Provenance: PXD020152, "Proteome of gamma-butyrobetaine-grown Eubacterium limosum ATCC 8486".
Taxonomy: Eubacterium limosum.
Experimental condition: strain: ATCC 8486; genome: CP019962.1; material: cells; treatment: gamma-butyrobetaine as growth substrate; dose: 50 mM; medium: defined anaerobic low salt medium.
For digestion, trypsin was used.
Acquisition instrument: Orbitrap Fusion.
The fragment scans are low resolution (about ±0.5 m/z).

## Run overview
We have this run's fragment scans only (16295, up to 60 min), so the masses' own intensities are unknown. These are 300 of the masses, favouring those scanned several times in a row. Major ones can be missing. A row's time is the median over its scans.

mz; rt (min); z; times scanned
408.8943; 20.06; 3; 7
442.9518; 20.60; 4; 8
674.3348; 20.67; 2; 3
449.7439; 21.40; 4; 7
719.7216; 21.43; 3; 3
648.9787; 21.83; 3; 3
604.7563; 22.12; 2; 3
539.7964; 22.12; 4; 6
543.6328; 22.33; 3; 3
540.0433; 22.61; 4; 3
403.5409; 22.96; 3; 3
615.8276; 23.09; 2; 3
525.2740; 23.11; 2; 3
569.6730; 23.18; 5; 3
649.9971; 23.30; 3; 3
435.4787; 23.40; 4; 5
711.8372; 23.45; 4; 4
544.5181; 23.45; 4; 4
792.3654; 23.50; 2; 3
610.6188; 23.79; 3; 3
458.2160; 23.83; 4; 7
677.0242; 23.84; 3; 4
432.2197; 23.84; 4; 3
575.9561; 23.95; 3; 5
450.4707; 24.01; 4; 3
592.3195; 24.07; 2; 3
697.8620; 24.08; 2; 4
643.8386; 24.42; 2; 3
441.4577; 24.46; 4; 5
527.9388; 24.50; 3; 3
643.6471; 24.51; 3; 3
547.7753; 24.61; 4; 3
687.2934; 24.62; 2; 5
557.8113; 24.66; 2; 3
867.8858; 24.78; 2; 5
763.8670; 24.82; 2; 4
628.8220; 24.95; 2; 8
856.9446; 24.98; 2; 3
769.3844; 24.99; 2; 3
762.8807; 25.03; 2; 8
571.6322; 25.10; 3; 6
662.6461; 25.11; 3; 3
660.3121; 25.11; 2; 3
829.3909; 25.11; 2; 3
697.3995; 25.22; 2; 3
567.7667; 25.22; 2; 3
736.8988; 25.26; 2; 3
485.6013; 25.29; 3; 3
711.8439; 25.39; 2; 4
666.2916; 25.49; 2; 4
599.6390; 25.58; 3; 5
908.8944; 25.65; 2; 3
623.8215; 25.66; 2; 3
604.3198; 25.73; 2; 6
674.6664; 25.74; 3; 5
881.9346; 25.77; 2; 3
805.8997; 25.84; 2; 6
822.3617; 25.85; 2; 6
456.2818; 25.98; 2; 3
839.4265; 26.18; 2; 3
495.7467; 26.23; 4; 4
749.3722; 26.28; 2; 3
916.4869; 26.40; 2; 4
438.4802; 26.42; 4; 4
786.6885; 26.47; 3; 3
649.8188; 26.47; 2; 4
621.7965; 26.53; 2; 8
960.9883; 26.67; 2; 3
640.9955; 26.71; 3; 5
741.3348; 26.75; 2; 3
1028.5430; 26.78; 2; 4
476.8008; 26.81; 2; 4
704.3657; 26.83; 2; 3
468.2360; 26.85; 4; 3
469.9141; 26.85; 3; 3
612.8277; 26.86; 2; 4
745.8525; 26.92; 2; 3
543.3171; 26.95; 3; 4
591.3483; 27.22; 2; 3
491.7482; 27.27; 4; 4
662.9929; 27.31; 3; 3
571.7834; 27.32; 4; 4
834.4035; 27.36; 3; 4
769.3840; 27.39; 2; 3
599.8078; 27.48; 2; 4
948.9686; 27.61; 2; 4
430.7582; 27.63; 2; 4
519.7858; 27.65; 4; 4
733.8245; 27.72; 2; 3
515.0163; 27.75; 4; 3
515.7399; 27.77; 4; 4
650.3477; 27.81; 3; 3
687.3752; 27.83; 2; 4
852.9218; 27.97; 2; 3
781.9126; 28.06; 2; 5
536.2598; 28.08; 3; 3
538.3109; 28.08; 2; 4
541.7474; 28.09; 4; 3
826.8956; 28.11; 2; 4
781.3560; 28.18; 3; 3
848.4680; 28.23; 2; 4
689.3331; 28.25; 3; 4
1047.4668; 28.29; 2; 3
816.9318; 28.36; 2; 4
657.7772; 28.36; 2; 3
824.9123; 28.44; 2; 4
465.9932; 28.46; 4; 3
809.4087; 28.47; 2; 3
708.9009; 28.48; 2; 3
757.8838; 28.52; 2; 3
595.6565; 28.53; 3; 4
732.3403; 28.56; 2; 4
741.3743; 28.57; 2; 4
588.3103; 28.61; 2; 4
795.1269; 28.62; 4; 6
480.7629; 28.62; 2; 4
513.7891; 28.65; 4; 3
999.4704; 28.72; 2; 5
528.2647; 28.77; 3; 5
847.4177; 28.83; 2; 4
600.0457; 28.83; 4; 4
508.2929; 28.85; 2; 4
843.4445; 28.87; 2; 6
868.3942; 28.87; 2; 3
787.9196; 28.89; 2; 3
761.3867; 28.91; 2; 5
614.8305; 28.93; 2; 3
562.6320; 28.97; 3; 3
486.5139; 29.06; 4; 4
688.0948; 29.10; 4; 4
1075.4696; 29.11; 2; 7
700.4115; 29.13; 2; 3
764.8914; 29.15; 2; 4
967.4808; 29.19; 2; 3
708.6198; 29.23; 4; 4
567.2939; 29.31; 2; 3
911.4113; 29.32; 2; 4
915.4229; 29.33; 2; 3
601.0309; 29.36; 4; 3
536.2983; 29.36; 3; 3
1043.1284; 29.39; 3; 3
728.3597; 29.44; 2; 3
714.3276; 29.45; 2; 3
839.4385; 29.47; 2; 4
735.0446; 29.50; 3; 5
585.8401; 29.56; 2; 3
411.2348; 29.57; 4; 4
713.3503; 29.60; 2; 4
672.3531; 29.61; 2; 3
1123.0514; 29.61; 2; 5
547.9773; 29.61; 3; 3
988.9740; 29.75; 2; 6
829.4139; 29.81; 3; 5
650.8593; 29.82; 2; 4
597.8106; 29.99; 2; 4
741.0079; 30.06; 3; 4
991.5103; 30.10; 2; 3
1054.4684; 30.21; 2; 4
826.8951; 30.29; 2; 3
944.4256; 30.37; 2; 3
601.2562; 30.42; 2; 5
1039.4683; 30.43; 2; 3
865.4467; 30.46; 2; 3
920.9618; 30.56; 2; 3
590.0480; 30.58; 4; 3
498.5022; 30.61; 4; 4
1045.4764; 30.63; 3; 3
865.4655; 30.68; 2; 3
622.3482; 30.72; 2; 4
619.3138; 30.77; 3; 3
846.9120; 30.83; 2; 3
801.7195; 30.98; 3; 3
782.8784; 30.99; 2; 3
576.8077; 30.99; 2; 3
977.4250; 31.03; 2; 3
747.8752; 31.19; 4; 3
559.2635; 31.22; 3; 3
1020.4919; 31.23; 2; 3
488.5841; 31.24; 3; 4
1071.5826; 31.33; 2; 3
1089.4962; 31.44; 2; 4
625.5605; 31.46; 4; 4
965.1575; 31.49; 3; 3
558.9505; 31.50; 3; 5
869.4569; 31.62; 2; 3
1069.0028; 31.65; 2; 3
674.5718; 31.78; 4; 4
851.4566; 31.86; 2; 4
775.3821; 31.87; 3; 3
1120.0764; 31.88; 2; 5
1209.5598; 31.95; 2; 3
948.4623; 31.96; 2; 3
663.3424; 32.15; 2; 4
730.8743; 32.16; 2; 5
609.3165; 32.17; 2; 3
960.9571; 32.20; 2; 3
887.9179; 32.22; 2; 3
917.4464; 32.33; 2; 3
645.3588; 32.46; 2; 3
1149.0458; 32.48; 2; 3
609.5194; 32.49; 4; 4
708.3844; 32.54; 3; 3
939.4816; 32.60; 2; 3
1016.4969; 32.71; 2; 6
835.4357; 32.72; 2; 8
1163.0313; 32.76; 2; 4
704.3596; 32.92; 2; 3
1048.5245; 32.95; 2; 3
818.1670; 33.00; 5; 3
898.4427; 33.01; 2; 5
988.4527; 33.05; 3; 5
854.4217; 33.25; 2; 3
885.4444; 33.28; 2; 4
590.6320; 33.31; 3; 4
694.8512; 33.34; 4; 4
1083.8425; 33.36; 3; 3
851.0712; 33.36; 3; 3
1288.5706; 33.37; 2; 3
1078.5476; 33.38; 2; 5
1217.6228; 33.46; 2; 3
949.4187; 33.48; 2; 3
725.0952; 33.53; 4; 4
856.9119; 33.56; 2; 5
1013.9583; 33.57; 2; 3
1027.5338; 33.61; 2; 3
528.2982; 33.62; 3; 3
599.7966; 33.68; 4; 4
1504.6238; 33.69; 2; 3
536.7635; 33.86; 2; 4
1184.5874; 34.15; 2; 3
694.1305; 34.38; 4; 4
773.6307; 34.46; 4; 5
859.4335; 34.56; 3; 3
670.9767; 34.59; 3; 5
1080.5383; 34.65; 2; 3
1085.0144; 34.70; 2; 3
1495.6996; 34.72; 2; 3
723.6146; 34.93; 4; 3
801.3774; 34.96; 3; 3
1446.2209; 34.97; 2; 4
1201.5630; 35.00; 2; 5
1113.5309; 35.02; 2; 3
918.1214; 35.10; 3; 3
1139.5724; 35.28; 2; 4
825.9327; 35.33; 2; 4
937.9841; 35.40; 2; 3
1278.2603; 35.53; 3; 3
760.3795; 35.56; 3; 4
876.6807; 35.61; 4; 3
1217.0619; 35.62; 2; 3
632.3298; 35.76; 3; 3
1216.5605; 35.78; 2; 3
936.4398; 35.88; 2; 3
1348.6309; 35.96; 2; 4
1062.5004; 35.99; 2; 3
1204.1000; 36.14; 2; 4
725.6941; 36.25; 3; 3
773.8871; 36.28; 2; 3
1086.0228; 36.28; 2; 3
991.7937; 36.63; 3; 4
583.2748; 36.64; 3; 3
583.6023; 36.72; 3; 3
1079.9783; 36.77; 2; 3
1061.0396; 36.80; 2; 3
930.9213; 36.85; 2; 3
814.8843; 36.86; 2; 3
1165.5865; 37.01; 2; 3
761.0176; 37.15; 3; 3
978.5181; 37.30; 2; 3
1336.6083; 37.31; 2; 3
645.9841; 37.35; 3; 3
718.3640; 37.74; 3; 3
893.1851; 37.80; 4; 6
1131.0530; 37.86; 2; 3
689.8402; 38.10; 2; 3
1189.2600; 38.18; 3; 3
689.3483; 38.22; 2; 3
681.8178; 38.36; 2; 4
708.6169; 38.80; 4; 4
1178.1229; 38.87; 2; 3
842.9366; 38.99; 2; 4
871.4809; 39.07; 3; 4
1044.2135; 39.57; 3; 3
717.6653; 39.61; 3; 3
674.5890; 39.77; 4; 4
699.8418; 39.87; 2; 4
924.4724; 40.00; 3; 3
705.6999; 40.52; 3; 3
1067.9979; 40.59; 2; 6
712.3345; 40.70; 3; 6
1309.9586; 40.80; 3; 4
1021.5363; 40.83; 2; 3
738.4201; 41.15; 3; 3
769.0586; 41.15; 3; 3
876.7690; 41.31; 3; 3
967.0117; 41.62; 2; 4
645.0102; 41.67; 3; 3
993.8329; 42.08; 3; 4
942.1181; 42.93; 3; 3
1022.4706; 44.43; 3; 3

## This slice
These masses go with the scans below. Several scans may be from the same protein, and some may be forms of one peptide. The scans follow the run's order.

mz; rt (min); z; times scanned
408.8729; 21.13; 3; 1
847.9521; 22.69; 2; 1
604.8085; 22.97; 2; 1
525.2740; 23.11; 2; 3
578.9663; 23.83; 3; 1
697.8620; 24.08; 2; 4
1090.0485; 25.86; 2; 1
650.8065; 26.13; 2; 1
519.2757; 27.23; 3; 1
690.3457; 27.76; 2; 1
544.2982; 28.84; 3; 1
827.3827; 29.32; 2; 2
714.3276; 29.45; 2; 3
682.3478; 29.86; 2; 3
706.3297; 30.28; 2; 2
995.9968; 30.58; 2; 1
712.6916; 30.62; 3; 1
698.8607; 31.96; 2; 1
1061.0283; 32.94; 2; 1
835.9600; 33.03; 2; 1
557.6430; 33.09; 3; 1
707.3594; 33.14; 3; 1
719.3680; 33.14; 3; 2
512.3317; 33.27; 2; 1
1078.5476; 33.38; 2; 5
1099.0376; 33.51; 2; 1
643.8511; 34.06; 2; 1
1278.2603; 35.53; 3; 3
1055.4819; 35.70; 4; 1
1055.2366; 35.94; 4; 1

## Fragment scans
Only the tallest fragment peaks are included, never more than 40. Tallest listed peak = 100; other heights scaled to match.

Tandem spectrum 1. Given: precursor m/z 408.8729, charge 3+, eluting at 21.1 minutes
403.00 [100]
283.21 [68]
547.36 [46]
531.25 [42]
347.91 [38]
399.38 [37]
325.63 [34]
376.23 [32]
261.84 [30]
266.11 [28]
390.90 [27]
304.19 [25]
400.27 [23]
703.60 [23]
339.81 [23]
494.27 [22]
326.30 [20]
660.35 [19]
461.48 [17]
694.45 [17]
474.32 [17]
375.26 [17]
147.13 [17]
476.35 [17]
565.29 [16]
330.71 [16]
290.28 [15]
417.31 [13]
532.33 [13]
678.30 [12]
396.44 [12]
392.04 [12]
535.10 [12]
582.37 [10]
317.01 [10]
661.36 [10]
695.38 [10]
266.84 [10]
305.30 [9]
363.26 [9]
Peak assignments:
y5(2+)	266.11
b5(2+)	283.21
y2	304.19
y6(2+)	330.71
b6(2+)	347.91
b7(2+)	376.23
p-H2O(3+)	403.00
y3	417.31
b9(2+)	461.48
y4	474.32
b4	494.27
y5	531.25
y5 M+1	532.33
b5	565.29
y6	660.35
y6 M+1	661.36
b6	694.45
b6 M+1	695.38
Suggested sequence: KFM(ox)AAEGGIER
Assignment confidence: secure, 99%
Not ruled out: none in contention
From: CO-methylating acetyl-CoA synthase (acsB, A0AAC9W319)

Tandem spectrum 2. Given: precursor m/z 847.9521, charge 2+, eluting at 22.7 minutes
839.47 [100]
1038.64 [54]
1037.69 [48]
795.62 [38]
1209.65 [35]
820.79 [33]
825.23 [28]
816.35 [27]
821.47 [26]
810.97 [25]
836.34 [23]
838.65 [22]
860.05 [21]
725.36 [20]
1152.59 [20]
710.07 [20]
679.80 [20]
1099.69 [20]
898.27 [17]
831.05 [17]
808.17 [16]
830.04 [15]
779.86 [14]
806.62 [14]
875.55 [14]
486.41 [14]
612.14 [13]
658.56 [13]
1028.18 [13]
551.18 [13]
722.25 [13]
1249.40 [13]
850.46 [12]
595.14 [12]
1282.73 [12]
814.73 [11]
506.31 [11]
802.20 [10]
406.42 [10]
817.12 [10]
Peak assignments:
y4	486.41
b6	658.56
y8-H2O	821.47
y8	839.47
y10	1037.69
y11	1152.59
b12	1209.65
Suggested sequence: ATKELDPTGPAQPIEK
Assignment confidence: probable, 90%
Not ruled out: none in contention
From: CO-methylating acetyl-CoA synthase (acsB, A0AAC9W319)

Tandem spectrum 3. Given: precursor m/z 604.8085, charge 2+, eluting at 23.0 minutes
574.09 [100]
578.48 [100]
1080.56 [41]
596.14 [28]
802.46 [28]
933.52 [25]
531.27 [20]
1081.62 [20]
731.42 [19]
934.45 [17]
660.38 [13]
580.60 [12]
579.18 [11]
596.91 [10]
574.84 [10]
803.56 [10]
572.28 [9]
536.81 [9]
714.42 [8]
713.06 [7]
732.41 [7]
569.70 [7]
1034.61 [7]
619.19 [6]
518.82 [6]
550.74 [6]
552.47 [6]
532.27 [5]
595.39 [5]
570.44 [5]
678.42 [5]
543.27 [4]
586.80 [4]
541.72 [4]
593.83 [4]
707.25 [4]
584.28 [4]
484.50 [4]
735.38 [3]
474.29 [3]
Relative to scan 1, the neutral mass is about 15.99 Da lighter. Recurring here: that scan's y4, y5 and y6. Shifted by that mass: that scan's b6 to 678.42.
Peak assignments:
y4	474.29
y5	531.27
p-H2O(2+)	596.14
y6	660.38
b6	678.42
y7-NH3	714.42
y7	731.42
y7 M+1	732.41
b7	735.38
y8	802.46
y8 M+1	803.56
y9	933.52
y9 M+1	934.45
b10	1034.61
y10	1080.56
y10 M+1	1081.62
Suggested sequence: KFMAAEGGIER
Assignment confidence: secure, 99%
Not ruled out: none in contention
From: CO-methylating acetyl-CoA synthase (acsB, A0AAC9W319)

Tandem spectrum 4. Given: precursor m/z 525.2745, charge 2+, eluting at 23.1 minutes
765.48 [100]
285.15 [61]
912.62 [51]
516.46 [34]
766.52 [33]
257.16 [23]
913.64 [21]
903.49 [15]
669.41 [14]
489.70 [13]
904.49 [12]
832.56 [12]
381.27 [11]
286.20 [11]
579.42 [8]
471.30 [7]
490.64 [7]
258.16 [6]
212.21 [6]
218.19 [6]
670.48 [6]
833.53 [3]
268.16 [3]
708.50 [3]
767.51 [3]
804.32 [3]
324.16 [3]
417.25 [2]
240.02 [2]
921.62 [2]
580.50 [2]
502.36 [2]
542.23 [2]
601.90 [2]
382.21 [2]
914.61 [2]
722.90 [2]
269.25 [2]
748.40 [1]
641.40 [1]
Peak assignments:
y2	218.19
a2	257.16
b2-NH3	268.16
b2	285.15
b3-H2O	324.16
y3	381.27
y3 M+1	382.21
b4	471.30
p-H2O(2+)	516.46
y5	579.42
y5 M+1	580.50
b6	669.41
b6 M+1	670.48
y6	708.50
y7	765.48
y7 M+1	766.52
b7	832.56
b7 M+1	833.53
b8	903.49
y8	912.62
y8 M+1	913.64
Suggested sequence: HFGEVVYAK
Assignment confidence: secure, 99%
Not ruled out: none in contention
From: CO-methylating acetyl-CoA synthase (acsB, A0AAC9W319)

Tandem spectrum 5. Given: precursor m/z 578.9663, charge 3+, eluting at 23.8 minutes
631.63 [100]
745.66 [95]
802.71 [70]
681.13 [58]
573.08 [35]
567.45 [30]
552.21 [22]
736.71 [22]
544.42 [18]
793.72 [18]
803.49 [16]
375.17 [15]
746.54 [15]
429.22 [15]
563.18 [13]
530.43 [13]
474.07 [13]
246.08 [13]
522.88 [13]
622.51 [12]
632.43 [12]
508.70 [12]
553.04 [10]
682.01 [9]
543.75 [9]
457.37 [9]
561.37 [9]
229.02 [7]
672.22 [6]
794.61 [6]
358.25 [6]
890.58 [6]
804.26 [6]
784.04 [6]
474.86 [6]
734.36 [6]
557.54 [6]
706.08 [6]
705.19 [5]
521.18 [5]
Peak assignments:
b2-NH3	229.02
b2	246.08
b3	375.17
b4 or y8(2+)	474.07
y9(2+) or b14(3+)	530.43
p-H2O(3+)	573.08
y11-H2O(2+)	622.51
y11(2+)	631.63
y12(2+)	681.13
y13(2+)	745.66
y14(2+)	802.71
Suggested sequence: MNEVTTIDHPLVTHK
Assignment confidence: secure, 99%
Not ruled out: none in contention
From: Uracil phosphoribosyltransferase (upp, A0AAC9QXS5)

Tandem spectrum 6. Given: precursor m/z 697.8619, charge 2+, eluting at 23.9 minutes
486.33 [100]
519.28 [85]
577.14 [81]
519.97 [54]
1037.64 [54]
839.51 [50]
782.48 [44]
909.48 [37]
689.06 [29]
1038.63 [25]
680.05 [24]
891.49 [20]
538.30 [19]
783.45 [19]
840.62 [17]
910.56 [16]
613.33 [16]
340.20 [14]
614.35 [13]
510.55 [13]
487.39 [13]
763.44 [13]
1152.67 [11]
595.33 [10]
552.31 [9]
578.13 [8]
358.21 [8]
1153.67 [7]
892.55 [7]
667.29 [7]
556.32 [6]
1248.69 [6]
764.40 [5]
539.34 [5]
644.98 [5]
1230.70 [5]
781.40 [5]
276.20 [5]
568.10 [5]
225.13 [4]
Relative to scan 2, this peptide measures about 300.18 Da lighter. Recurring here: that scan's y4, y8, y10 and y11. Shifted by that mass: that scan's b6 to 358.21 (b3 here), b12 to 909.48 (b9 here).
Peak assignments:
b2-H2O	225.13
y2	276.20
b3-H2O	340.20
b3	358.21
y4	486.33
y4 M+1	487.39
y10-H2O(2+)	510.55
y10(2+)	519.28
b5-H2O	538.30
b5-H2O M+1	539.34
b5	556.32
y11(2+)	577.14
b6-H2O	595.33
b6	613.33
y5	614.35
y6-H2O	667.29
p-H2O(2+)	689.06
b8-H2O	763.44
b8	781.40
y7	782.48
y7 M+1	783.45
y8	839.51
y8 M+1	840.62
b9-H2O	891.49
b9	909.48
b9 M+1	910.56
y10	1037.64
y10 M+1	1038.63
y11	1152.67
y11 M+1	1153.67
b12-H2O	1230.70
Suggested sequence: ELDPTGPAQPIEK
Assignment confidence: secure, 99%
Not ruled out: none in contention
From: CO-methylating acetyl-CoA synthase (acsB, A0AAC9W319)

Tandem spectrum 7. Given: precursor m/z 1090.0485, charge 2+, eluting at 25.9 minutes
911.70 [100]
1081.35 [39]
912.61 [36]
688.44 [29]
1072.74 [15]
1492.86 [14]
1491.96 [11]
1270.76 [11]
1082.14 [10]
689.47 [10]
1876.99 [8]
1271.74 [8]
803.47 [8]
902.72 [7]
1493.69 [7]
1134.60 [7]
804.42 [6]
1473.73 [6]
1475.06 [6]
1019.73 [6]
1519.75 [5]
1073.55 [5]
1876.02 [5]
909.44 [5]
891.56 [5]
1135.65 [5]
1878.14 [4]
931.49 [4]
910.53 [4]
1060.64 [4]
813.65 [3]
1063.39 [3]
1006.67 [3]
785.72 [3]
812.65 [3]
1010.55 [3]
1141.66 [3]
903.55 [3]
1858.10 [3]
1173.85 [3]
Compared with scan 6, the neutral mass is about 784.37 Da heavier. The peaks in common include that scan's b9. Shifted by that mass, divided by the ion's charge: that scan's y2 to 1060.64 (y9 here), y4 to 1270.76 (y11 here), y10(2+) to 911.70 (y17(2+) here).
Peak assignments:
y6	688.44
y6 M+1	689.47
y7	803.47
y15(2+)	812.65
b9-H2O	891.56
y17-H2O(2+)	902.72
b9	909.44
y17(2+)	911.70
y8	931.49
b10	1006.67
y9	1060.64
p-H2O(2+)	1081.35
y11	1270.76
y11 M+1	1271.74
b14-H2O	1473.73
b14	1491.96
b18-H2O	1858.10
b18	1876.02
Suggested sequence: ELDPTGPAQPIEKN(deam)GVIDER
Assignment confidence: probable, 90%
Not ruled out: none in contention
From: CO-methylating acetyl-CoA synthase (acsB, A0AAC9W319)

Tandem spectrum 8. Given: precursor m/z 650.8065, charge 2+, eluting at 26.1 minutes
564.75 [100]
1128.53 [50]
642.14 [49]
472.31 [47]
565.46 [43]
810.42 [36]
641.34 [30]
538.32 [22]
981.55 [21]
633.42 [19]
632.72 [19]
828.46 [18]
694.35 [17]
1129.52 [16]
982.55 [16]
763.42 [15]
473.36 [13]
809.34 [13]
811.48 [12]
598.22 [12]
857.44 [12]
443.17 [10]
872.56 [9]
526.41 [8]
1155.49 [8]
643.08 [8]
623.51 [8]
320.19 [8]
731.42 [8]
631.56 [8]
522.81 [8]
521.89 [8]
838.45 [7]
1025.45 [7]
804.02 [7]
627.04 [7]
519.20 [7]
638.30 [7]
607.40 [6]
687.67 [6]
Peak assignments:
b3	320.19
y4	538.32
y10(2+)	564.75
b6	607.40
p-H2O(2+)	642.14
y6	694.35
b8	763.42
y7	809.34
y9	981.55
y9 M+1	982.55
b10	1025.45
y10	1128.53
y10 M+1	1129.52
Suggested sequence: TAFGDDGVYVEK
Assignment confidence: secure, 99%
Not ruled out: none in contention
From: Biotin carboxylase (accC, A0ABT5UJ75)

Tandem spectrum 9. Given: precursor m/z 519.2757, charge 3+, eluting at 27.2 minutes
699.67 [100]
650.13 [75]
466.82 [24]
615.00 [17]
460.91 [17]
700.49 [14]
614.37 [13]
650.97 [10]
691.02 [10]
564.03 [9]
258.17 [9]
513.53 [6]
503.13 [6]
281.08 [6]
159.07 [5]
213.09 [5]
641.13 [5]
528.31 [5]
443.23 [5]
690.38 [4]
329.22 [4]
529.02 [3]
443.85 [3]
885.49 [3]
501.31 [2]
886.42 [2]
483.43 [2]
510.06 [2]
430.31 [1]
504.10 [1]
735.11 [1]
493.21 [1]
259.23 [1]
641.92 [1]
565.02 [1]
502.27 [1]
Peak assignments:
b2	159.07
b3	258.17
b4	329.22
y7(2+)	443.23
y13-H2O(3+) or y13-NH3(3+)	460.91
y13(3+)	466.82
b6	501.31
b6 M+1	502.27
y9(2+)	528.31
y10(2+)	564.03
y11(2+)	614.37
y12(2+)	650.13
y13-H2O(2+)	690.38
y13(2+)	699.67
y7	885.49
y7 M+1	886.42
Suggested sequence: SAVATAGLPEEVHFK
Assignment confidence: secure, 99%
Not ruled out: none in contention
From: Uncharacterized protein (B2M23_11055, A0AAC9W3M9)

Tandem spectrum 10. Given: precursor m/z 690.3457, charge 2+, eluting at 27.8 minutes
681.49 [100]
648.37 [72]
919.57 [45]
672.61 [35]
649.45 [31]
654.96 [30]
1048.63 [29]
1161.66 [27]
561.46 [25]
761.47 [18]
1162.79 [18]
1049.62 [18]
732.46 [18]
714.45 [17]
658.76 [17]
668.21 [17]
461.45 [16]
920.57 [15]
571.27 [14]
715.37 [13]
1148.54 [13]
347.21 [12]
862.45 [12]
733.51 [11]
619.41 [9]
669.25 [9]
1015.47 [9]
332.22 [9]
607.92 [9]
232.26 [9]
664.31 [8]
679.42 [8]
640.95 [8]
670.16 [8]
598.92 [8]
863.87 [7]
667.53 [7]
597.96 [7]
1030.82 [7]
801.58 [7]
Peak assignments:
y2	232.26
b3	332.22
y3	347.21
b4	461.45
y5	561.46
b6	619.41
y6	648.37
y6 M+1	649.45
y12(2+)	654.96
p-H2O(2+)	681.49
b7-H2O	714.45
b7	732.46
b7 M+1	733.51
y7	761.47
b8-H2O	801.58
y8	862.45
y9	919.57
y10	1048.63
y10 M+1	1049.62
b11	1148.54
y11	1161.66
y11 M+1	1162.79
Suggested sequence: AM(ox)LEGTLSTLDGR
Assignment confidence: secure, 99%
Not ruled out: none in contention
From: Uncharacterized protein (B2M23_11055, A0AAC9W3M9)

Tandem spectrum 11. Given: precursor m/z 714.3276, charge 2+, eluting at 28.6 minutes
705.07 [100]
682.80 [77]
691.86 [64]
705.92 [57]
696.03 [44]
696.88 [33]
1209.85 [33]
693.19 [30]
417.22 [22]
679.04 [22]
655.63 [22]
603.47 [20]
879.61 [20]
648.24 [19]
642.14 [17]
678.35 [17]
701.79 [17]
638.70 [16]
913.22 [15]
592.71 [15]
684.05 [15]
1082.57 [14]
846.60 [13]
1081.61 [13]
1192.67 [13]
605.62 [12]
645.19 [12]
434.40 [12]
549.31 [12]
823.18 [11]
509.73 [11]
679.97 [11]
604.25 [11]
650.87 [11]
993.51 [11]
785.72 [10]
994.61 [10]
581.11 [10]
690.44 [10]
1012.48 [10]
Peak assignments:
b4-NH3 or y3	417.22
b4	434.40
b5	549.31
y5	603.47
y10(2+)	605.62
b6-H2O	678.35
y11(2+)	679.04
p-H2O(2+)	705.07
y7	879.61
b9-H2O	993.51
y9	1081.61
y10-NH3	1192.67
y10	1209.85
Suggested sequence: AM(ox)QSDFESVLER
Assignment confidence: secure, 99%
Not ruled out: none in contention
From: CO-methylating acetyl-CoA synthase (acsB, A0AAC9W319)

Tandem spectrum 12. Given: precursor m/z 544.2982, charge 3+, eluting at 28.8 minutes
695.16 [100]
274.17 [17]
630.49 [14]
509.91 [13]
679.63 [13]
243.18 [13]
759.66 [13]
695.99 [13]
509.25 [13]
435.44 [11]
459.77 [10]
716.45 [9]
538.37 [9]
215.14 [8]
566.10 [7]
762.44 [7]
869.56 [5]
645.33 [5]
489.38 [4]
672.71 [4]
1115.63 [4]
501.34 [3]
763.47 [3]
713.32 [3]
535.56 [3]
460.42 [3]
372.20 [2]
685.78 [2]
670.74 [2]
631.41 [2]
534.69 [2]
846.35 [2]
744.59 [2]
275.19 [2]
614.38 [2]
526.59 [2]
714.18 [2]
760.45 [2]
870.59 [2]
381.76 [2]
Peak assignments:
a2	215.14
b2	243.18
y2	274.17
b7(2+)	435.44
y7(2+)	459.77
b4	501.34
y8(2+)	509.25
p-H2O(3+)	538.37
y9(2+)	566.10
b5	614.38
y10(2+)	630.49
b11(2+)	679.63
y11(2+)	695.16
b6	713.32
y12(2+)	759.66
y6	762.44
y6 M+1	763.47
b7	869.56
b7 M+1	870.59
Suggested sequence: LEEELVRPIYN(deam)VR
Assignment confidence: secure, 98%
Not ruled out: none in contention
From: CO-methylating acetyl-CoA synthase (acsB, A0AAC9W319)

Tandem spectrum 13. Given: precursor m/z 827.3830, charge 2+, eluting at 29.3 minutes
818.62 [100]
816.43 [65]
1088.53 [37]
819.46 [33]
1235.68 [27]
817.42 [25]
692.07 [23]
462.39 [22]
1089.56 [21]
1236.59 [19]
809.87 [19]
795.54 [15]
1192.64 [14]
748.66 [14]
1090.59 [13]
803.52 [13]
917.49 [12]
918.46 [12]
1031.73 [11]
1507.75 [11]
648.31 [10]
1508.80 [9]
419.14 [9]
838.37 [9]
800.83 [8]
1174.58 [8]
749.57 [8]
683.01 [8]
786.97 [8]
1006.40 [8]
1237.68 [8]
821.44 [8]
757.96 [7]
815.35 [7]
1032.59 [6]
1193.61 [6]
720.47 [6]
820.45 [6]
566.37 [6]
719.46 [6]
Peak assignments:
b4	419.14
y3	462.39
b5	566.37
y5	648.31
y12-H2O(2+)	683.01
y12(2+)	692.07
b7-NH3	720.47
y13(2+)	748.66
y7	816.43
y7 M+1	817.42
p-H2O(2+)	818.62
b8-NH3	821.44
b8	838.37
y8	917.49
b10	1006.40
y9	1031.73
y9 M+1	1032.59
y10	1088.53
y10 M+1	1089.56
b12-H2O	1174.58
b12	1192.64
b12 M+1	1193.61
y11	1235.68
y11 M+1	1236.59
b14	1507.75
b14 M+1	1508.80
Suggested sequence: ASIM(ox)FGNTPAGEWEK
Assignment confidence: secure, 99%
Not ruled out: none in contention
From: CO-methylating acetyl-CoA synthase (acsB, A0AAC9W319)

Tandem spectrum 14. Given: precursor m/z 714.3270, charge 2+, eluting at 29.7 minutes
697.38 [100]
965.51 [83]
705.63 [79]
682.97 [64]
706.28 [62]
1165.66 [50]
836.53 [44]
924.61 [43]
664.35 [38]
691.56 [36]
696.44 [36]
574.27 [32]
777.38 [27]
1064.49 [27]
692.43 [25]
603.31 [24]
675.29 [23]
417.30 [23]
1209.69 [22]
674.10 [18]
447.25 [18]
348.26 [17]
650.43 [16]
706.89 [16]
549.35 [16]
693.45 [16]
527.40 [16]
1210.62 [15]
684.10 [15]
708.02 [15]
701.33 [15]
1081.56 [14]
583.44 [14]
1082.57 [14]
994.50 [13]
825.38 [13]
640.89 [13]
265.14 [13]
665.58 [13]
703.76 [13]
Same precursor as scan 11. Shared peaks include scan 11's b5, y5, y9 and y10.
Peak assignments:
y3 or b4-NH3	417.30
b5	549.35
y5	603.31
b6	696.44
p-H2O(2+)	705.63
p-NH3(2+)	706.28
b7	825.38
y8 or b9-NH3	994.50
y9-NH3	1064.49
y9	1081.56
y10	1209.69
y10 M+1	1210.62
Suggested sequence: AM(ox)QSDFESVLER
Assignment confidence: secure, 99%
Not ruled out: none in contention
From: CO-methylating acetyl-CoA synthase (acsB, A0AAC9W319)

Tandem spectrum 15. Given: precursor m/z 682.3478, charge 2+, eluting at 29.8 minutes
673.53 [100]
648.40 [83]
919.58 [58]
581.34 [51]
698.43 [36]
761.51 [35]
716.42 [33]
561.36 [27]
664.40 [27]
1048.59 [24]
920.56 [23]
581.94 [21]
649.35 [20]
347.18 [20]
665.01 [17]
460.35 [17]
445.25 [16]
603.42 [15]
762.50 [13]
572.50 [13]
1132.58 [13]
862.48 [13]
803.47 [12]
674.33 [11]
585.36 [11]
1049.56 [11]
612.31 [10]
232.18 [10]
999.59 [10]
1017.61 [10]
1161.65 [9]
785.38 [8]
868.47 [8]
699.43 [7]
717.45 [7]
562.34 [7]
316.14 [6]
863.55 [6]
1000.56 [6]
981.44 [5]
Relative to scan 10, this peptide measures about 16.00 Da lighter. The peaks in common include that scan's y3, y5, y6, y7, y8, y9, y10 and y11. Shifted by that mass: scan 10's b3 to 316.14, b4 to 445.25, b6 to 603.42, b7 to 716.42, b11 to 1132.58.
Peak assignments:
y2	232.18
b3	316.14
y3	347.18
b4	445.25
y4	460.35
y5	561.36
y5 M+1	562.34
y11-H2O(2+)	572.50
y11(2+)	581.34
b6-H2O	585.36
b6	603.42
y6	648.40
y6 M+1	649.35
p-H2O(2+)	673.53
b7-H2O	698.43
b7	716.42
b7 M+1	717.45
y7	761.51
y7 M+1	762.50
b8-H2O	785.38
b8	803.47
y8	862.48
y8 M+1	863.55
y9	919.58
y9 M+1	920.56
b10-H2O	999.59
b10	1017.61
y10	1048.59
y10 M+1	1049.56
b11	1132.58
y11	1161.65
Suggested sequence: AMLEGTLSTLDGR
Assignment confidence: secure, 99%
Not ruled out: none in contention
From: Uncharacterized protein (B2M23_11055, A0AAC9W3M9)

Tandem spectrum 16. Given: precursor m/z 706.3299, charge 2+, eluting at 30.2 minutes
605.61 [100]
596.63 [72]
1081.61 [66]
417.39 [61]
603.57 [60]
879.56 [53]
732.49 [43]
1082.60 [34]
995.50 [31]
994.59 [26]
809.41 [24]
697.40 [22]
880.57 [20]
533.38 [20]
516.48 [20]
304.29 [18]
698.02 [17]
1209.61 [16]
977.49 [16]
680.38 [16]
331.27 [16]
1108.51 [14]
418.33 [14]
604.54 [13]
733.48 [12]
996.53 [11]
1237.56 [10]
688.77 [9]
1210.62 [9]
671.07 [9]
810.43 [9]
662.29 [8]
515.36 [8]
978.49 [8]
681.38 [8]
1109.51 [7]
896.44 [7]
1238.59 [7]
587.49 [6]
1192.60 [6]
Relative to scan 14, this peptide measures about 15.99 Da lighter. Shared peaks include that scan's y5, y9 and y10. Shifted by that mass: that scan's b5 to 533.38, b6 to 680.38, b7 to 809.41.
Peak assignments:
y2	304.29
b3	331.27
y3	417.39
b5-H2O	515.36
y4	516.48
b5	533.38
y10-H2O(2+)	596.63
y5	603.57
y5 M+1	604.54
y10(2+)	605.61
b6-H2O	662.29
y11(2+)	671.07
b6	680.38
b6 M+1	681.38
p-H2O(2+)	697.40
y6	732.49
y6 M+1	733.48
b7	809.41
b7 M+1	810.43
y7	879.56
y7 M+1	880.57
b8	896.44
b9-H2O	977.49
y8	994.59
b9	995.50
b9 M+1	996.53
y9	1081.61
y9 M+1	1082.60
b10	1108.51
b10 M+1	1109.51
y10-NH3	1192.60
y10	1209.61
y10 M+1	1210.62
b11	1237.56
b11 M+1	1238.59
Suggested sequence: AMQSDFESVLER
Assignment confidence: secure, 99%
Not ruled out: none in contention
From: CO-methylating acetyl-CoA synthase (acsB, A0AAC9W319)

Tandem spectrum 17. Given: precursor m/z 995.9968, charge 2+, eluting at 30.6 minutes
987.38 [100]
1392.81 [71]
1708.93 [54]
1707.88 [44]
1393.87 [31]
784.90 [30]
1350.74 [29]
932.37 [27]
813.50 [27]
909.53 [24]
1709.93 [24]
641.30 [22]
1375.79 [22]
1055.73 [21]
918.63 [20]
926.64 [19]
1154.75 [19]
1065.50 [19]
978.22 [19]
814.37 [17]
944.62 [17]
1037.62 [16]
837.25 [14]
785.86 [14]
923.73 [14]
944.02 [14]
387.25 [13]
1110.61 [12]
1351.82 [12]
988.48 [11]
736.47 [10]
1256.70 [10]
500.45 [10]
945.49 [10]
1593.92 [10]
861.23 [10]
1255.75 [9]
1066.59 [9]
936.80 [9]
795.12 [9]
Peak assignments:
b3	387.25
b4	500.45
y5	641.30
b6	736.47
y7	813.50
y7 M+1	814.37
y8-NH3	909.53
b8-H2O	918.63
y8	926.64
b8	936.80
p-H2O(2+)	987.38
y9-H2O or a9	1037.62
y9	1055.73
b9	1065.50
b9 M+1	1066.59
y10	1154.75
y11	1255.75
b12	1350.74
b12 M+1	1351.82
y12-NH3	1375.79
y12	1392.81
y12 M+1	1393.87
b15	1707.88
b15 M+1	1708.93
Suggested sequence: AWELVHTVELGDIEDHK
Assignment confidence: secure, 99%
Not ruled out: none in contention
From: CO-methylating acetyl-CoA synthase (acsB, A0AAC9W319)

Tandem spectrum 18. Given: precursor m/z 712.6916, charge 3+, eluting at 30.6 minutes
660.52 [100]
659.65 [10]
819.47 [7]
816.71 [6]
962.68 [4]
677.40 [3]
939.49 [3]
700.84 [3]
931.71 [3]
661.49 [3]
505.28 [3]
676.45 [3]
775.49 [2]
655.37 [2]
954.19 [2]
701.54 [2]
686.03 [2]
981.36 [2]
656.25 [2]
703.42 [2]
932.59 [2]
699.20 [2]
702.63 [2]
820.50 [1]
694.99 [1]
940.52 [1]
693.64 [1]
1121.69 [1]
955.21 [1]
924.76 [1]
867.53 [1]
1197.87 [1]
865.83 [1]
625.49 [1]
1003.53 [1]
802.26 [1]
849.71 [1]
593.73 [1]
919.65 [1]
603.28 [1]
Peak assignments:
y4	505.28
b13(2+)	659.65
y12(2+)	660.52
b16(2+)	816.71
y7	819.47
y7 M+1	820.50
y18(2+)	962.68
Suggested sequence: VISAVEM(ox)ASVSNISNLTNDR
Assignment confidence: probable, 90%
Not ruled out: none in contention
From: Uncharacterized protein (B2M23_11055, A0AAC9W3M9)

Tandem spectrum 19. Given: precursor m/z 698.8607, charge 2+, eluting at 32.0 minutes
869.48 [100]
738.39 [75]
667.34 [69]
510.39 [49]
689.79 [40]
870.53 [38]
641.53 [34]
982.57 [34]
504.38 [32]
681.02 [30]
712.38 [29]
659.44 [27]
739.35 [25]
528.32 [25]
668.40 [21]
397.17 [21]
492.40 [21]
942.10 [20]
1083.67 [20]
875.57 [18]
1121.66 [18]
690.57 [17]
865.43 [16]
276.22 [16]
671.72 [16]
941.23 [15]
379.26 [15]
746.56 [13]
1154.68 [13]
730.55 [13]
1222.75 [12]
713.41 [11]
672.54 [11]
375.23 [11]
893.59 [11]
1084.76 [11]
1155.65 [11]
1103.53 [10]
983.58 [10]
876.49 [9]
Peak assignments:
y2	276.22
y3	375.23
y4	504.38
b5-H2O	510.39
b5	528.32
b6	659.44
y5	667.34
y5 M+1	668.40
p-H2O(2+)	689.79
b7-H2O	712.38
b7-H2O M+1	713.41
b7	730.55
y6	738.39
y6 M+1	739.35
y7	869.48
y7 M+1	870.53
b8-H2O	875.57
b8-H2O M+1	876.49
b8	893.59
y8	982.57
y8 M+1	983.58
y9	1083.67
y9 M+1	1084.76
b10-H2O	1103.53
b10	1121.66
y10	1154.68
y10 M+1	1155.65
b11	1222.75
Suggested sequence: ELATLMAYEVTR
Assignment confidence: secure, 99%
Not ruled out: none in contention
From: Uracil phosphoribosyltransferase (upp, A0AAC9QXS5)

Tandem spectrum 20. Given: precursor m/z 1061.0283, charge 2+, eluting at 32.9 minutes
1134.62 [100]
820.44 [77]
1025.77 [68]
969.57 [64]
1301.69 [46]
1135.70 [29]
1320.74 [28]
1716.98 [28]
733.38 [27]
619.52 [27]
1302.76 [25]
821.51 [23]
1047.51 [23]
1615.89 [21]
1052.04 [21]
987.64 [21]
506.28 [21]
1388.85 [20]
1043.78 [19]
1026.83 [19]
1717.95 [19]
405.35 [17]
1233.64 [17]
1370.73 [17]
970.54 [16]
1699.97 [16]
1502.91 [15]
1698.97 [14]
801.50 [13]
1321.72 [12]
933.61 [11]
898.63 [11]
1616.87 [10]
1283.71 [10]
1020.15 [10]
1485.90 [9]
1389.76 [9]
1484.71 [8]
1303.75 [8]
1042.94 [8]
Peak assignments:
y3	405.35
y4	506.28
y5	619.52
y6	733.38
b8	801.50
y7	820.44
y7 M+1	821.51
y8	933.61
b10-H2O	969.57
b10-H2O M+1	970.54
b10	987.64
y9	1047.51
p-H2O(2+)	1052.04
y10	1134.62
y10 M+1	1135.70
y11	1233.64
b13-H2O	1283.71
b13	1301.69
b13 M+1	1302.76
y12	1320.74
y12 M+1	1321.72
b14-H2O	1370.73
b14	1388.85
b14 M+1	1389.76
b15	1502.91
b16	1615.89
b16 M+1	1616.87
b17-H2O	1698.97
b17	1716.98
b17 M+1	1717.95
Suggested sequence: VISAVEMASVSNISNLTNDR(cit)
Assignment confidence: favoured, 80%
Not ruled out: VISAVEMASVSNISNLTN(deam)DR [outside chance, 15%]
Too few site-determining ions to place the modification firmly.
From: Uncharacterized protein (B2M23_11055, A0AAC9W3M9)

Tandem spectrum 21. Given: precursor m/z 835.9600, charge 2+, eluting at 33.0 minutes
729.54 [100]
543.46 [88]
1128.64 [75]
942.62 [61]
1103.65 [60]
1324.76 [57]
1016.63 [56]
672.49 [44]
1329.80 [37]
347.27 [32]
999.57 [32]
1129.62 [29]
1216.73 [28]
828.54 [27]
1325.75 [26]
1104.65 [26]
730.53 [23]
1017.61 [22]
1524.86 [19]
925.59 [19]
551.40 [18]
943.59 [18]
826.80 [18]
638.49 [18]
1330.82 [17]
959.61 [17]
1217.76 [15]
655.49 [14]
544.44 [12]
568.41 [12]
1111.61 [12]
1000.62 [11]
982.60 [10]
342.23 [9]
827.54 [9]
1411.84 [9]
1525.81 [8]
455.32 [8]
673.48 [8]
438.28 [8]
Peak assignments:
b4	342.23
y3	347.27
b5-NH3	438.28
b5	455.32
y5	543.46
y5 M+1	544.44
b6-NH3	551.40
b6	568.41
b7-NH3	638.49
b7	655.49
y6	672.49
y6 M+1	673.48
y7	729.54
y7 M+1	730.53
p-H2O(2+)	826.80
y8	828.54
b10-NH3	925.59
b10	942.62
b10 M+1	943.59
y9	959.61
b11-NH3	982.60
b11	999.57
b11 M+1	1000.62
y10	1016.63
y10 M+1	1017.61
y11	1103.65
y11 M+1	1104.65
b12-NH3	1111.61
b12	1128.64
b12 M+1	1129.62
y12	1216.73
y12 M+1	1217.76
b14	1324.76
b14 M+1	1325.75
y13	1329.80
y13 M+1	1330.82
b15	1411.84
b16	1524.86
b16 M+1	1525.81
Suggested sequence: NAGVLLSGMVGEPVSIK
Assignment confidence: secure, 99%
Not ruled out: none in contention
From: Uncharacterized protein (B2M23_11055, A0AAC9W3M9)

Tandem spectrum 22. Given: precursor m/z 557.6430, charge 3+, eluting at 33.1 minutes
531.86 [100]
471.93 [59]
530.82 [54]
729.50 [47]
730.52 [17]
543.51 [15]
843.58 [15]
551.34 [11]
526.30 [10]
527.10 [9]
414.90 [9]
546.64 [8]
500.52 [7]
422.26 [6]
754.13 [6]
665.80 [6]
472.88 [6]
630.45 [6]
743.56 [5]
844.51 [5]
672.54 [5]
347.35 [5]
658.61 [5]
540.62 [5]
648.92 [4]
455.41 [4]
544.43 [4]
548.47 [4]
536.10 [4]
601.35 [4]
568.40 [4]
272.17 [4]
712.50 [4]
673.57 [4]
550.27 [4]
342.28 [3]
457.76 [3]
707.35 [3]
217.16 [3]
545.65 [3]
Same neutral mass as scan 21, in a different charge state and at about the same time. The peaks in common include scan 21's b4, b5, b6, y3, y5, y6 and y7.
Peak assignments:
b4	342.28
y3	347.35
y8(2+)	414.90
b5	455.41
b10(2+)	471.93
y5	543.51
y5 M+1	544.43
b6-NH3	551.34
b6	568.40
y6	672.54
y7	729.50
y7 M+1	730.52
y15(2+)	743.56
b9	843.58
b9 M+1	844.51
Suggested sequence: NAGVLLSGMVGEPVSIK
Assignment confidence: secure, 99%
Not ruled out: none in contention
From: Uncharacterized protein (B2M23_11055, A0AAC9W3M9)

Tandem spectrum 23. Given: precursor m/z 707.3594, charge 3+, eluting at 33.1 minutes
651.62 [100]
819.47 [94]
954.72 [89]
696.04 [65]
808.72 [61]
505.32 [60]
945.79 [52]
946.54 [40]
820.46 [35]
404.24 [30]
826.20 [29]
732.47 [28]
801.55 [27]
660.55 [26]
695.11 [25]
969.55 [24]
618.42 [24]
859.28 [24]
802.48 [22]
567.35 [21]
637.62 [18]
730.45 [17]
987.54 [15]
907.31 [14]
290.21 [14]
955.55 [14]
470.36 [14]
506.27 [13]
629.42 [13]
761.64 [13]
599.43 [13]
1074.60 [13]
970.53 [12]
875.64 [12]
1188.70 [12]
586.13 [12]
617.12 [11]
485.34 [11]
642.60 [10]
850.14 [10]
Compared with scan 18, this peptide measures about 16.00 Da lighter. Recurring here: scan 18's y4, y7 and y12(2+). Moved by the same mass, divided by the ion's charge: that scan's b13(2+) to 651.62, b16(2+) to 808.72, y18(2+) to 954.72.
Peak assignments:
y2	290.21
y3	404.24
b5	470.36
b10-H2O(2+)	485.34
y4	505.32
y4 M+1	506.27
y10(2+)	567.35
b6	599.43
y11(2+)	617.12
y5	618.42
b13-H2O(2+)	642.60
b13(2+)	651.62
y12(2+)	660.55
b14(2+)	695.11
y13(2+)	696.04
b7	730.45
y6	732.47
y14(2+)	761.64
b8	801.55
b16(2+)	808.72
y7	819.47
y7 M+1	820.46
y15(2+)	826.20
b17-H2O(2+)	850.14
b17(2+)	859.28
y16(2+)	875.64
y18(2+)	954.72
b10-H2O	969.55
b10-H2O M+1	970.53
b10	987.54
b11	1074.60
b12	1188.70
Suggested sequence: VISAVEMASVSNISNLTNDR
Assignment confidence: secure, 99%
Not ruled out: none in contention
From: Uncharacterized protein (B2M23_11055, A0AAC9W3M9)

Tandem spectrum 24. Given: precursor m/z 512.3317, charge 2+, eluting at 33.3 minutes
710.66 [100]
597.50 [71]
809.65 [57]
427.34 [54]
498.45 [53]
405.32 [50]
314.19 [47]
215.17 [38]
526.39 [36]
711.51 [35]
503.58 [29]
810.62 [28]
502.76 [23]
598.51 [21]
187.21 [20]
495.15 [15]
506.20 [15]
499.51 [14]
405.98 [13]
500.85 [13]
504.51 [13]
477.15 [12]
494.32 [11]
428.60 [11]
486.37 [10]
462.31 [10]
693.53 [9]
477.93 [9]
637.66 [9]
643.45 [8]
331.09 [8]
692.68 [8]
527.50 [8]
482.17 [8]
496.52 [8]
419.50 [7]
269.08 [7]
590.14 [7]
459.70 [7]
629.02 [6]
Peak assignments:
a2	187.21
b2	215.17
b3	314.19
y7(2+)	405.32
b4	427.34
y4	498.45
y4 M+1	499.51
p-H2O(2+)	503.58
b5	526.39
b5 M+1	527.50
y5	597.50
y5 M+1	598.51
y6-H2O	692.68
y6-NH3	693.53
y6	710.66
y6 M+1	711.51
y7	809.65
y7 M+1	810.62
Suggested sequence: DVVIVPILR
Assignment confidence: secure, 99%
Not ruled out: none in contention
From: Uracil phosphoribosyltransferase (upp, A0AAC9QXS5)

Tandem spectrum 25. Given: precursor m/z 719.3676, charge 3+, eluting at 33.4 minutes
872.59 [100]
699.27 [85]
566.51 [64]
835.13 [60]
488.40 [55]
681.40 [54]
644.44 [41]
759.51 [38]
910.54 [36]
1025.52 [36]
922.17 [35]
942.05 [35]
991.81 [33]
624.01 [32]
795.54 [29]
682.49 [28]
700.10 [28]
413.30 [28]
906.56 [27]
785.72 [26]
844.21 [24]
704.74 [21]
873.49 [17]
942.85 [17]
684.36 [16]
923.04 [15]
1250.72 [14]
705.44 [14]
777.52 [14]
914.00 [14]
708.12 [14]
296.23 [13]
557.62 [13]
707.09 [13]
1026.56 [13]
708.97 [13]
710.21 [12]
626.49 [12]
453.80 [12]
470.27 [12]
Peak assignments:
b3-H2O	296.23
b4	413.30
y8(2+)	453.80
b5 or y4-H2O	470.27
y4	488.40
y10(2+)	566.51
y11(2+)	624.01
y6	644.44
y12(2+)	681.40
b13(2+)	699.27
y7	759.51
b8-H2O	777.52
b15(2+)	785.72
b8	795.54
b16(2+)	835.13
y15(2+)	844.21
y16(2+)	872.59
y8	906.56
b9	910.54
y17(2+)	922.17
b18(2+)	942.05
b19(2+)	991.81
b10	1025.52
b10 M+1	1026.56
b12	1250.72
Suggested sequence: ITVVGPDIDDPQFDGVDVVR
Assignment confidence: secure, 99%
Not ruled out: none in contention
From: CO-methylating acetyl-CoA synthase (acsB, A0AAC9W319)

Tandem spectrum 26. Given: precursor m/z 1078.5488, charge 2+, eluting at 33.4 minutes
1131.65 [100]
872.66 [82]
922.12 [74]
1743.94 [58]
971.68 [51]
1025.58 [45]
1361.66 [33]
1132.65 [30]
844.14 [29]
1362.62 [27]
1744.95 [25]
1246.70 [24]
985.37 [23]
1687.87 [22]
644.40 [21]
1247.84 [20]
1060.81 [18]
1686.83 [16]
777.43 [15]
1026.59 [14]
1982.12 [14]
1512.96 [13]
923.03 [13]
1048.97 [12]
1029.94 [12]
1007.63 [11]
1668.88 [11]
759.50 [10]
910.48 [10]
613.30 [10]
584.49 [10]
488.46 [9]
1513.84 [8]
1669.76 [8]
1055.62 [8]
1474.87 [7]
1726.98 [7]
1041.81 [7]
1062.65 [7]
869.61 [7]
Same neutral mass as scan 25, at another charge and at about the same time. Shared peaks include scan 25's b9, b10, y4, y6, y7, y15(2+), y16(2+) and y17(2+).
Peak assignments:
y4	488.46
y6	644.40
y7	759.50
b8-H2O	777.43
y15(2+)	844.14
y16(2+)	872.66
b9	910.48
y17(2+)	922.12
y18(2+)	971.68
b10-H2O	1007.63
b10	1025.58
b10 M+1	1026.59
y10	1131.65
y10 M+1	1132.65
y11	1246.70
y11 M+1	1247.84
y12	1361.66
y12 M+1	1362.62
y13	1474.87
b14	1512.96
b14 M+1	1513.84
b16	1668.88
y15	1686.83
y16-NH3	1726.98
y16	1743.94
y16 M+1	1744.95
b19	1982.12
Suggested sequence: ITVVGPDIDDPQFDGVDVVR
Assignment confidence: secure, 99%
Not ruled out: none in contention
From: CO-methylating acetyl-CoA synthase (acsB, A0AAC9W319)

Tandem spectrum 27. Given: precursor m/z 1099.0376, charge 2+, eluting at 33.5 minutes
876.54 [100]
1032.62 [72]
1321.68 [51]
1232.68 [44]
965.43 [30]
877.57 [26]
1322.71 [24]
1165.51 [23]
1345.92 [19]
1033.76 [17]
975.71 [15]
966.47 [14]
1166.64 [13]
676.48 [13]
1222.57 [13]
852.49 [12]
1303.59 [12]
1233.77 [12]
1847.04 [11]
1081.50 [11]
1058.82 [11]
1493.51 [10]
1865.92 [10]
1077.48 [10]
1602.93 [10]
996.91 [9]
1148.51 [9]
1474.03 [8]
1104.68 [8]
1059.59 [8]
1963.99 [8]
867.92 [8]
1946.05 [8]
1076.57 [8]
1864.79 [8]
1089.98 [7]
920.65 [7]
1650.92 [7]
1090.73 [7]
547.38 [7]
Peak assignments:
y5	547.38
y6	676.48
b7	852.49
y8	876.54
y8 M+1	877.57
b8	965.43
b8 M+1	966.47
y9	975.71
y10	1032.62
y10 M+1	1033.76
b9-H2O	1076.57
b9-NH3	1077.48
p-H2O(2+)	1089.98
b10-NH3	1148.51
b10	1165.51
b10 M+1	1166.64
b11	1222.57
y12	1232.68
y12 M+1	1233.77
b12-H2O	1303.59
b12	1321.68
b12 M+1	1322.71
y13	1345.92
y14	1474.03
y15	1602.93
b15	1650.92
b17-H2O	1847.04
b17	1864.79
b17 M+1	1865.92
b18-H2O	1946.05
b18	1963.99
Suggested sequence: AEYAC(cam)EQLEAGVSLETIVSK
Assignment confidence: secure, 99%
Not ruled out: none in contention
From: Uncharacterized protein (B2M23_11055, A0AAC9W3M9)

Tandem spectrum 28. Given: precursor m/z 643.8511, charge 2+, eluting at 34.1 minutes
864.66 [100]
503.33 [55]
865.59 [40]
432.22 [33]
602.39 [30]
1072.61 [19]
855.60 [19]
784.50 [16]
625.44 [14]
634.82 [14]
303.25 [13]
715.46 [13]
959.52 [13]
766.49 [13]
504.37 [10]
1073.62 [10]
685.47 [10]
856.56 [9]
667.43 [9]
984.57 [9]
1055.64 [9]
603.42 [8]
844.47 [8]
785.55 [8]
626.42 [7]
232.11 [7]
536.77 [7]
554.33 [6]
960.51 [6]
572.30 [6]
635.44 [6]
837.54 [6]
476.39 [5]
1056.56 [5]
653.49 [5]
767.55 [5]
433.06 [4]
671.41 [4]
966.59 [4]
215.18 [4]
Peak assignments:
y2	232.11
y3	303.25
y4	432.22
y4 M+1	433.06
y5	503.33
y5 M+1	504.37
y10(2+)	536.77
b5-H2O	554.33
b5	572.30
y6	602.39
y6 M+1	603.42
p-H2O(2+)	634.82
b6-H2O	667.43
b6	685.47
y7	715.46
b7-H2O	766.49
b7-H2O M+1	767.55
b7	784.50
b7 M+1	785.55
b8-H2O	837.54
y8	844.47
b8	855.60
b8 M+1	856.56
y9	959.52
y9 M+1	960.51
b9-H2O	966.59
b9	984.57
b10	1055.64
b10 M+1	1056.56
y10	1072.61
y10 M+1	1073.62
Suggested sequence: ITLDELVAEAGR
Assignment confidence: secure, 99%
Not ruled out: none in contention
From: Transcriptional regulator (B2M23_01365, A0AAC9QR88)

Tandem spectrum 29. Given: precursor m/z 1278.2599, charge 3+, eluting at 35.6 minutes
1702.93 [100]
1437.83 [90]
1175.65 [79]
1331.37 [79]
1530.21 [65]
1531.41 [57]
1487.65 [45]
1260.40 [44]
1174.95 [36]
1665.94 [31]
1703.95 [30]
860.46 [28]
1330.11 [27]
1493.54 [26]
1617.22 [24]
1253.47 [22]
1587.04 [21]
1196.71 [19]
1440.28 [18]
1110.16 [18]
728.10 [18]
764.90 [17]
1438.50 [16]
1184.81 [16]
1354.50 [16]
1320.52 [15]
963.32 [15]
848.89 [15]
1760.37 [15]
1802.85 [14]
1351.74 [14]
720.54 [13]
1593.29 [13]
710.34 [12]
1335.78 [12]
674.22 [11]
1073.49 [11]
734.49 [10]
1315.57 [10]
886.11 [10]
Peak assignments:
y7 or b8	860.46
y20(2+)	1174.95
b12	1320.52
y22(2+)	1330.11
y12	1351.74
y26(2+)	1530.21
b29(2+)	1665.94
y29(2+)	1702.93
y31(2+)	1802.85
Suggested sequence: LNSLTDESVDVFYTC(cam)TLC(cam)QSFAPSHVC(cam)VVTPER selected as M+1
Assignment confidence: probable, 85%
Not ruled out: none in contention
From: CO-methylating acetyl-CoA synthase (acsB, A0AAC9W319)

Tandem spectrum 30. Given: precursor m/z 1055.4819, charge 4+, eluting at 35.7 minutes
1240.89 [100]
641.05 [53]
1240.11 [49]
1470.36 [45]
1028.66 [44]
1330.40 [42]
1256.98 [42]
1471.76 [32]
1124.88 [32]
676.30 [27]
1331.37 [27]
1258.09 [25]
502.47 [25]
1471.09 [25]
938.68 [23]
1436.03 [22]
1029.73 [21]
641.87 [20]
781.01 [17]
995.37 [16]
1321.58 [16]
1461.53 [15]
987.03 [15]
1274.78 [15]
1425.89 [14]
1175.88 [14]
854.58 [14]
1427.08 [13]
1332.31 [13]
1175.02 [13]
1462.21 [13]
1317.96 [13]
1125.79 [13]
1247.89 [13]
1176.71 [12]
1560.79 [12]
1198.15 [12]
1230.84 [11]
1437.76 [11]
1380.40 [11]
Peak assignments:
y4	502.47
y11(2+)	641.05
y12(2+)	676.30
b14(2+)	781.01
b15(2+)	854.58
y19(2+)	1124.88
y20(2+)	1175.02
b32(3+)	1240.11
y32(3+)	1240.89
y21(2+)	1256.98
b22(2+)	1317.96
y22(2+) or y34(3+)	1330.40
b24-H2O(2+)	1425.89
b25(2+)	1470.36
b14	1560.79
Suggested sequence: DDRLN(deam)SLTDESVDVFYTC(cam)TLC(cam)QSFAPSHVC(cam)VVTPER
Assignment confidence: uncertain, 55%
Not ruled out: DDRLNSLTDESVDVFYTC(cam)TLC(cam)Q(deam)SFAPSHVC(cam)VVTPER [outside chance, 5%]; DDR(cit)LNSLTDESVDVFYTC(cam)TLC(cam)QSFAPSHVC(cam)VVTPER [outside chance, 5%]
Too few site-determining ions to place the modification firmly.
From: CO-methylating acetyl-CoA synthase (acsB, A0AAC9W319), if the peptide is right

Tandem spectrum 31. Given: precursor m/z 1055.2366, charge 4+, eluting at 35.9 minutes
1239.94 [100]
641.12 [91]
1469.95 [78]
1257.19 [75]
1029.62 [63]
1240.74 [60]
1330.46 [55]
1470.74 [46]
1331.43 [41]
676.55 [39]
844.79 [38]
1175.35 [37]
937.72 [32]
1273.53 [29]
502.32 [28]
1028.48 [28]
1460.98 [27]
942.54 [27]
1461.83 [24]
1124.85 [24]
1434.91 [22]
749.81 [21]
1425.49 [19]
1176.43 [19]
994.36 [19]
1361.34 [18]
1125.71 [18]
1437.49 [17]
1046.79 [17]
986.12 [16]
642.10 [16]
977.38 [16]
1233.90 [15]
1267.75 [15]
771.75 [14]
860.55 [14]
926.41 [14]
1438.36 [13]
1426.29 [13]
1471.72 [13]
Peak assignments:
y4	502.32
y11(2+)	641.12
y12(2+)	676.55
y13(2+)	749.81
y7	860.55
y16(2+)	937.72
y8-NH3	942.54
b17(2+)	986.12
y19(2+)	1124.85
y20(2+)	1175.35
b32(3+)	1239.94
b33(3+)	1273.53
y22(2+)	1330.46
y24(2+)	1437.49
b25(2+)	1469.95
Suggested sequence: DDRLNSLTDESVDVFYTC(cam)TLC(cam)QSFAPSHVC(cam)VVTPER
Assignment confidence: probable, 90%
Not ruled out: none in contention
From: CO-methylating acetyl-CoA synthase (acsB, A0AAC9W319)

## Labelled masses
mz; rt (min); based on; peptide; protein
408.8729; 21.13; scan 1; KFM(ox)AAEGGIER; acsB
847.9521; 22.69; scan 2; ATKELDPTGPAQPIEK; acsB
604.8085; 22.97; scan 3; KFMAAEGGIER; acsB
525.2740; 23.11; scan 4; HFGEVVYAK; acsB
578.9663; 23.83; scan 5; MNEVTTIDHPLVTHK; upp
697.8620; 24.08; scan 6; ELDPTGPAQPIEK; acsB
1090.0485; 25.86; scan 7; ELDPTGPAQPIEKN(deam)GVIDER; acsB
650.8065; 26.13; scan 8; TAFGDDGVYVEK; accC
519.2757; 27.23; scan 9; SAVATAGLPEEVHFK; Uncharacterized protein (A0AAC9W3M9)
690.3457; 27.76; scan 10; AM(ox)LEGTLSTLDGR; Uncharacterized protein (A0AAC9W3M9)
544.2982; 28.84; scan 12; LEEELVRPIYN(deam)VR; acsB
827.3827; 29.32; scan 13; ASIM(ox)FGNTPAGEWEK; acsB
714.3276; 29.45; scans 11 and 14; AM(ox)QSDFESVLER; acsB
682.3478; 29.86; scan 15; AMLEGTLSTLDGR; Uncharacterized protein (A0AAC9W3M9)
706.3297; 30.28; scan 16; AMQSDFESVLER; acsB
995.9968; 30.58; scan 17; AWELVHTVELGDIEDHK; acsB
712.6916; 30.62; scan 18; VISAVEM(ox)ASVSNISNLTNDR; Uncharacterized protein (A0AAC9W3M9)
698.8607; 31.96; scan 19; ELATLMAYEVTR; upp
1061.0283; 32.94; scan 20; VISAVEMASVSNISNLTNDR(cit) (site uncertain); Uncharacterized protein (A0AAC9W3M9)
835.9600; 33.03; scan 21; NAGVLLSGMVGEPVSIK; Uncharacterized protein (A0AAC9W3M9)
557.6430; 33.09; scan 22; NAGVLLSGMVGEPVSIK; Uncharacterized protein (A0AAC9W3M9)
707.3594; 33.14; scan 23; VISAVEMASVSNISNLTNDR; Uncharacterized protein (A0AAC9W3M9)
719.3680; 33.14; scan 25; ITVVGPDIDDPQFDGVDVVR; acsB
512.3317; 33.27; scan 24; DVVIVPILR; upp
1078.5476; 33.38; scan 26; ITVVGPDIDDPQFDGVDVVR; acsB
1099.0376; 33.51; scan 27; AEYAC(cam)EQLEAGVSLETIVSK; Uncharacterized protein (A0AAC9W3M9)
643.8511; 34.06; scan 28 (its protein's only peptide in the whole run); ITLDELVAEAGR; Transcriptional regulator (A0AAC9QR88) (rests on one peptide)
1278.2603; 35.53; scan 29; LNSLTDESVDVFYTC(cam)TLC(cam)QSFAPSHVC(cam)VVTPER selected as M+1; acsB
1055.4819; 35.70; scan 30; DDRLN(deam)SLTDESVDVFYTC(cam)TLC(cam)QSFAPSHVC(cam)VVTPER (uncertain); acsB, if the peptide is right
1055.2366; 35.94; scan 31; DDRLNSLTDESVDVFYTC(cam)TLC(cam)QSFAPSHVC(cam)VVTPER; acsB

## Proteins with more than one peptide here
- Scans 1, 2, 3, 4, 6, 7, 11, 12, 13, 14, 16, 17, 25, 26, 29 and 31: 12 peptides of CO-methylating acetyl-CoA synthase (acsB, A0AAC9W319). These scans cover residues 209-223, 330-366, 379-390, 428-436, 462-510, 524-546 and 642-652 of its 715 residues. Scan 30 may belong here too.
- Scans 5, 19 and 24: 3 peptides of Uracil phosphoribosyltransferase (upp, A0AAC9QXS5). These scans cover residues 1-15, 35-46 and 71-79 of its 209 residues.
- Scans 9, 10, 15, 18, 20, 21, 22, 23 and 27: 5 peptides of Uncharacterized protein (B2M23_11055, A0AAC9W3M9). These scans cover residues 9-28, 158-170, 261-275, 412-431 and 443-459 of its 594 residues.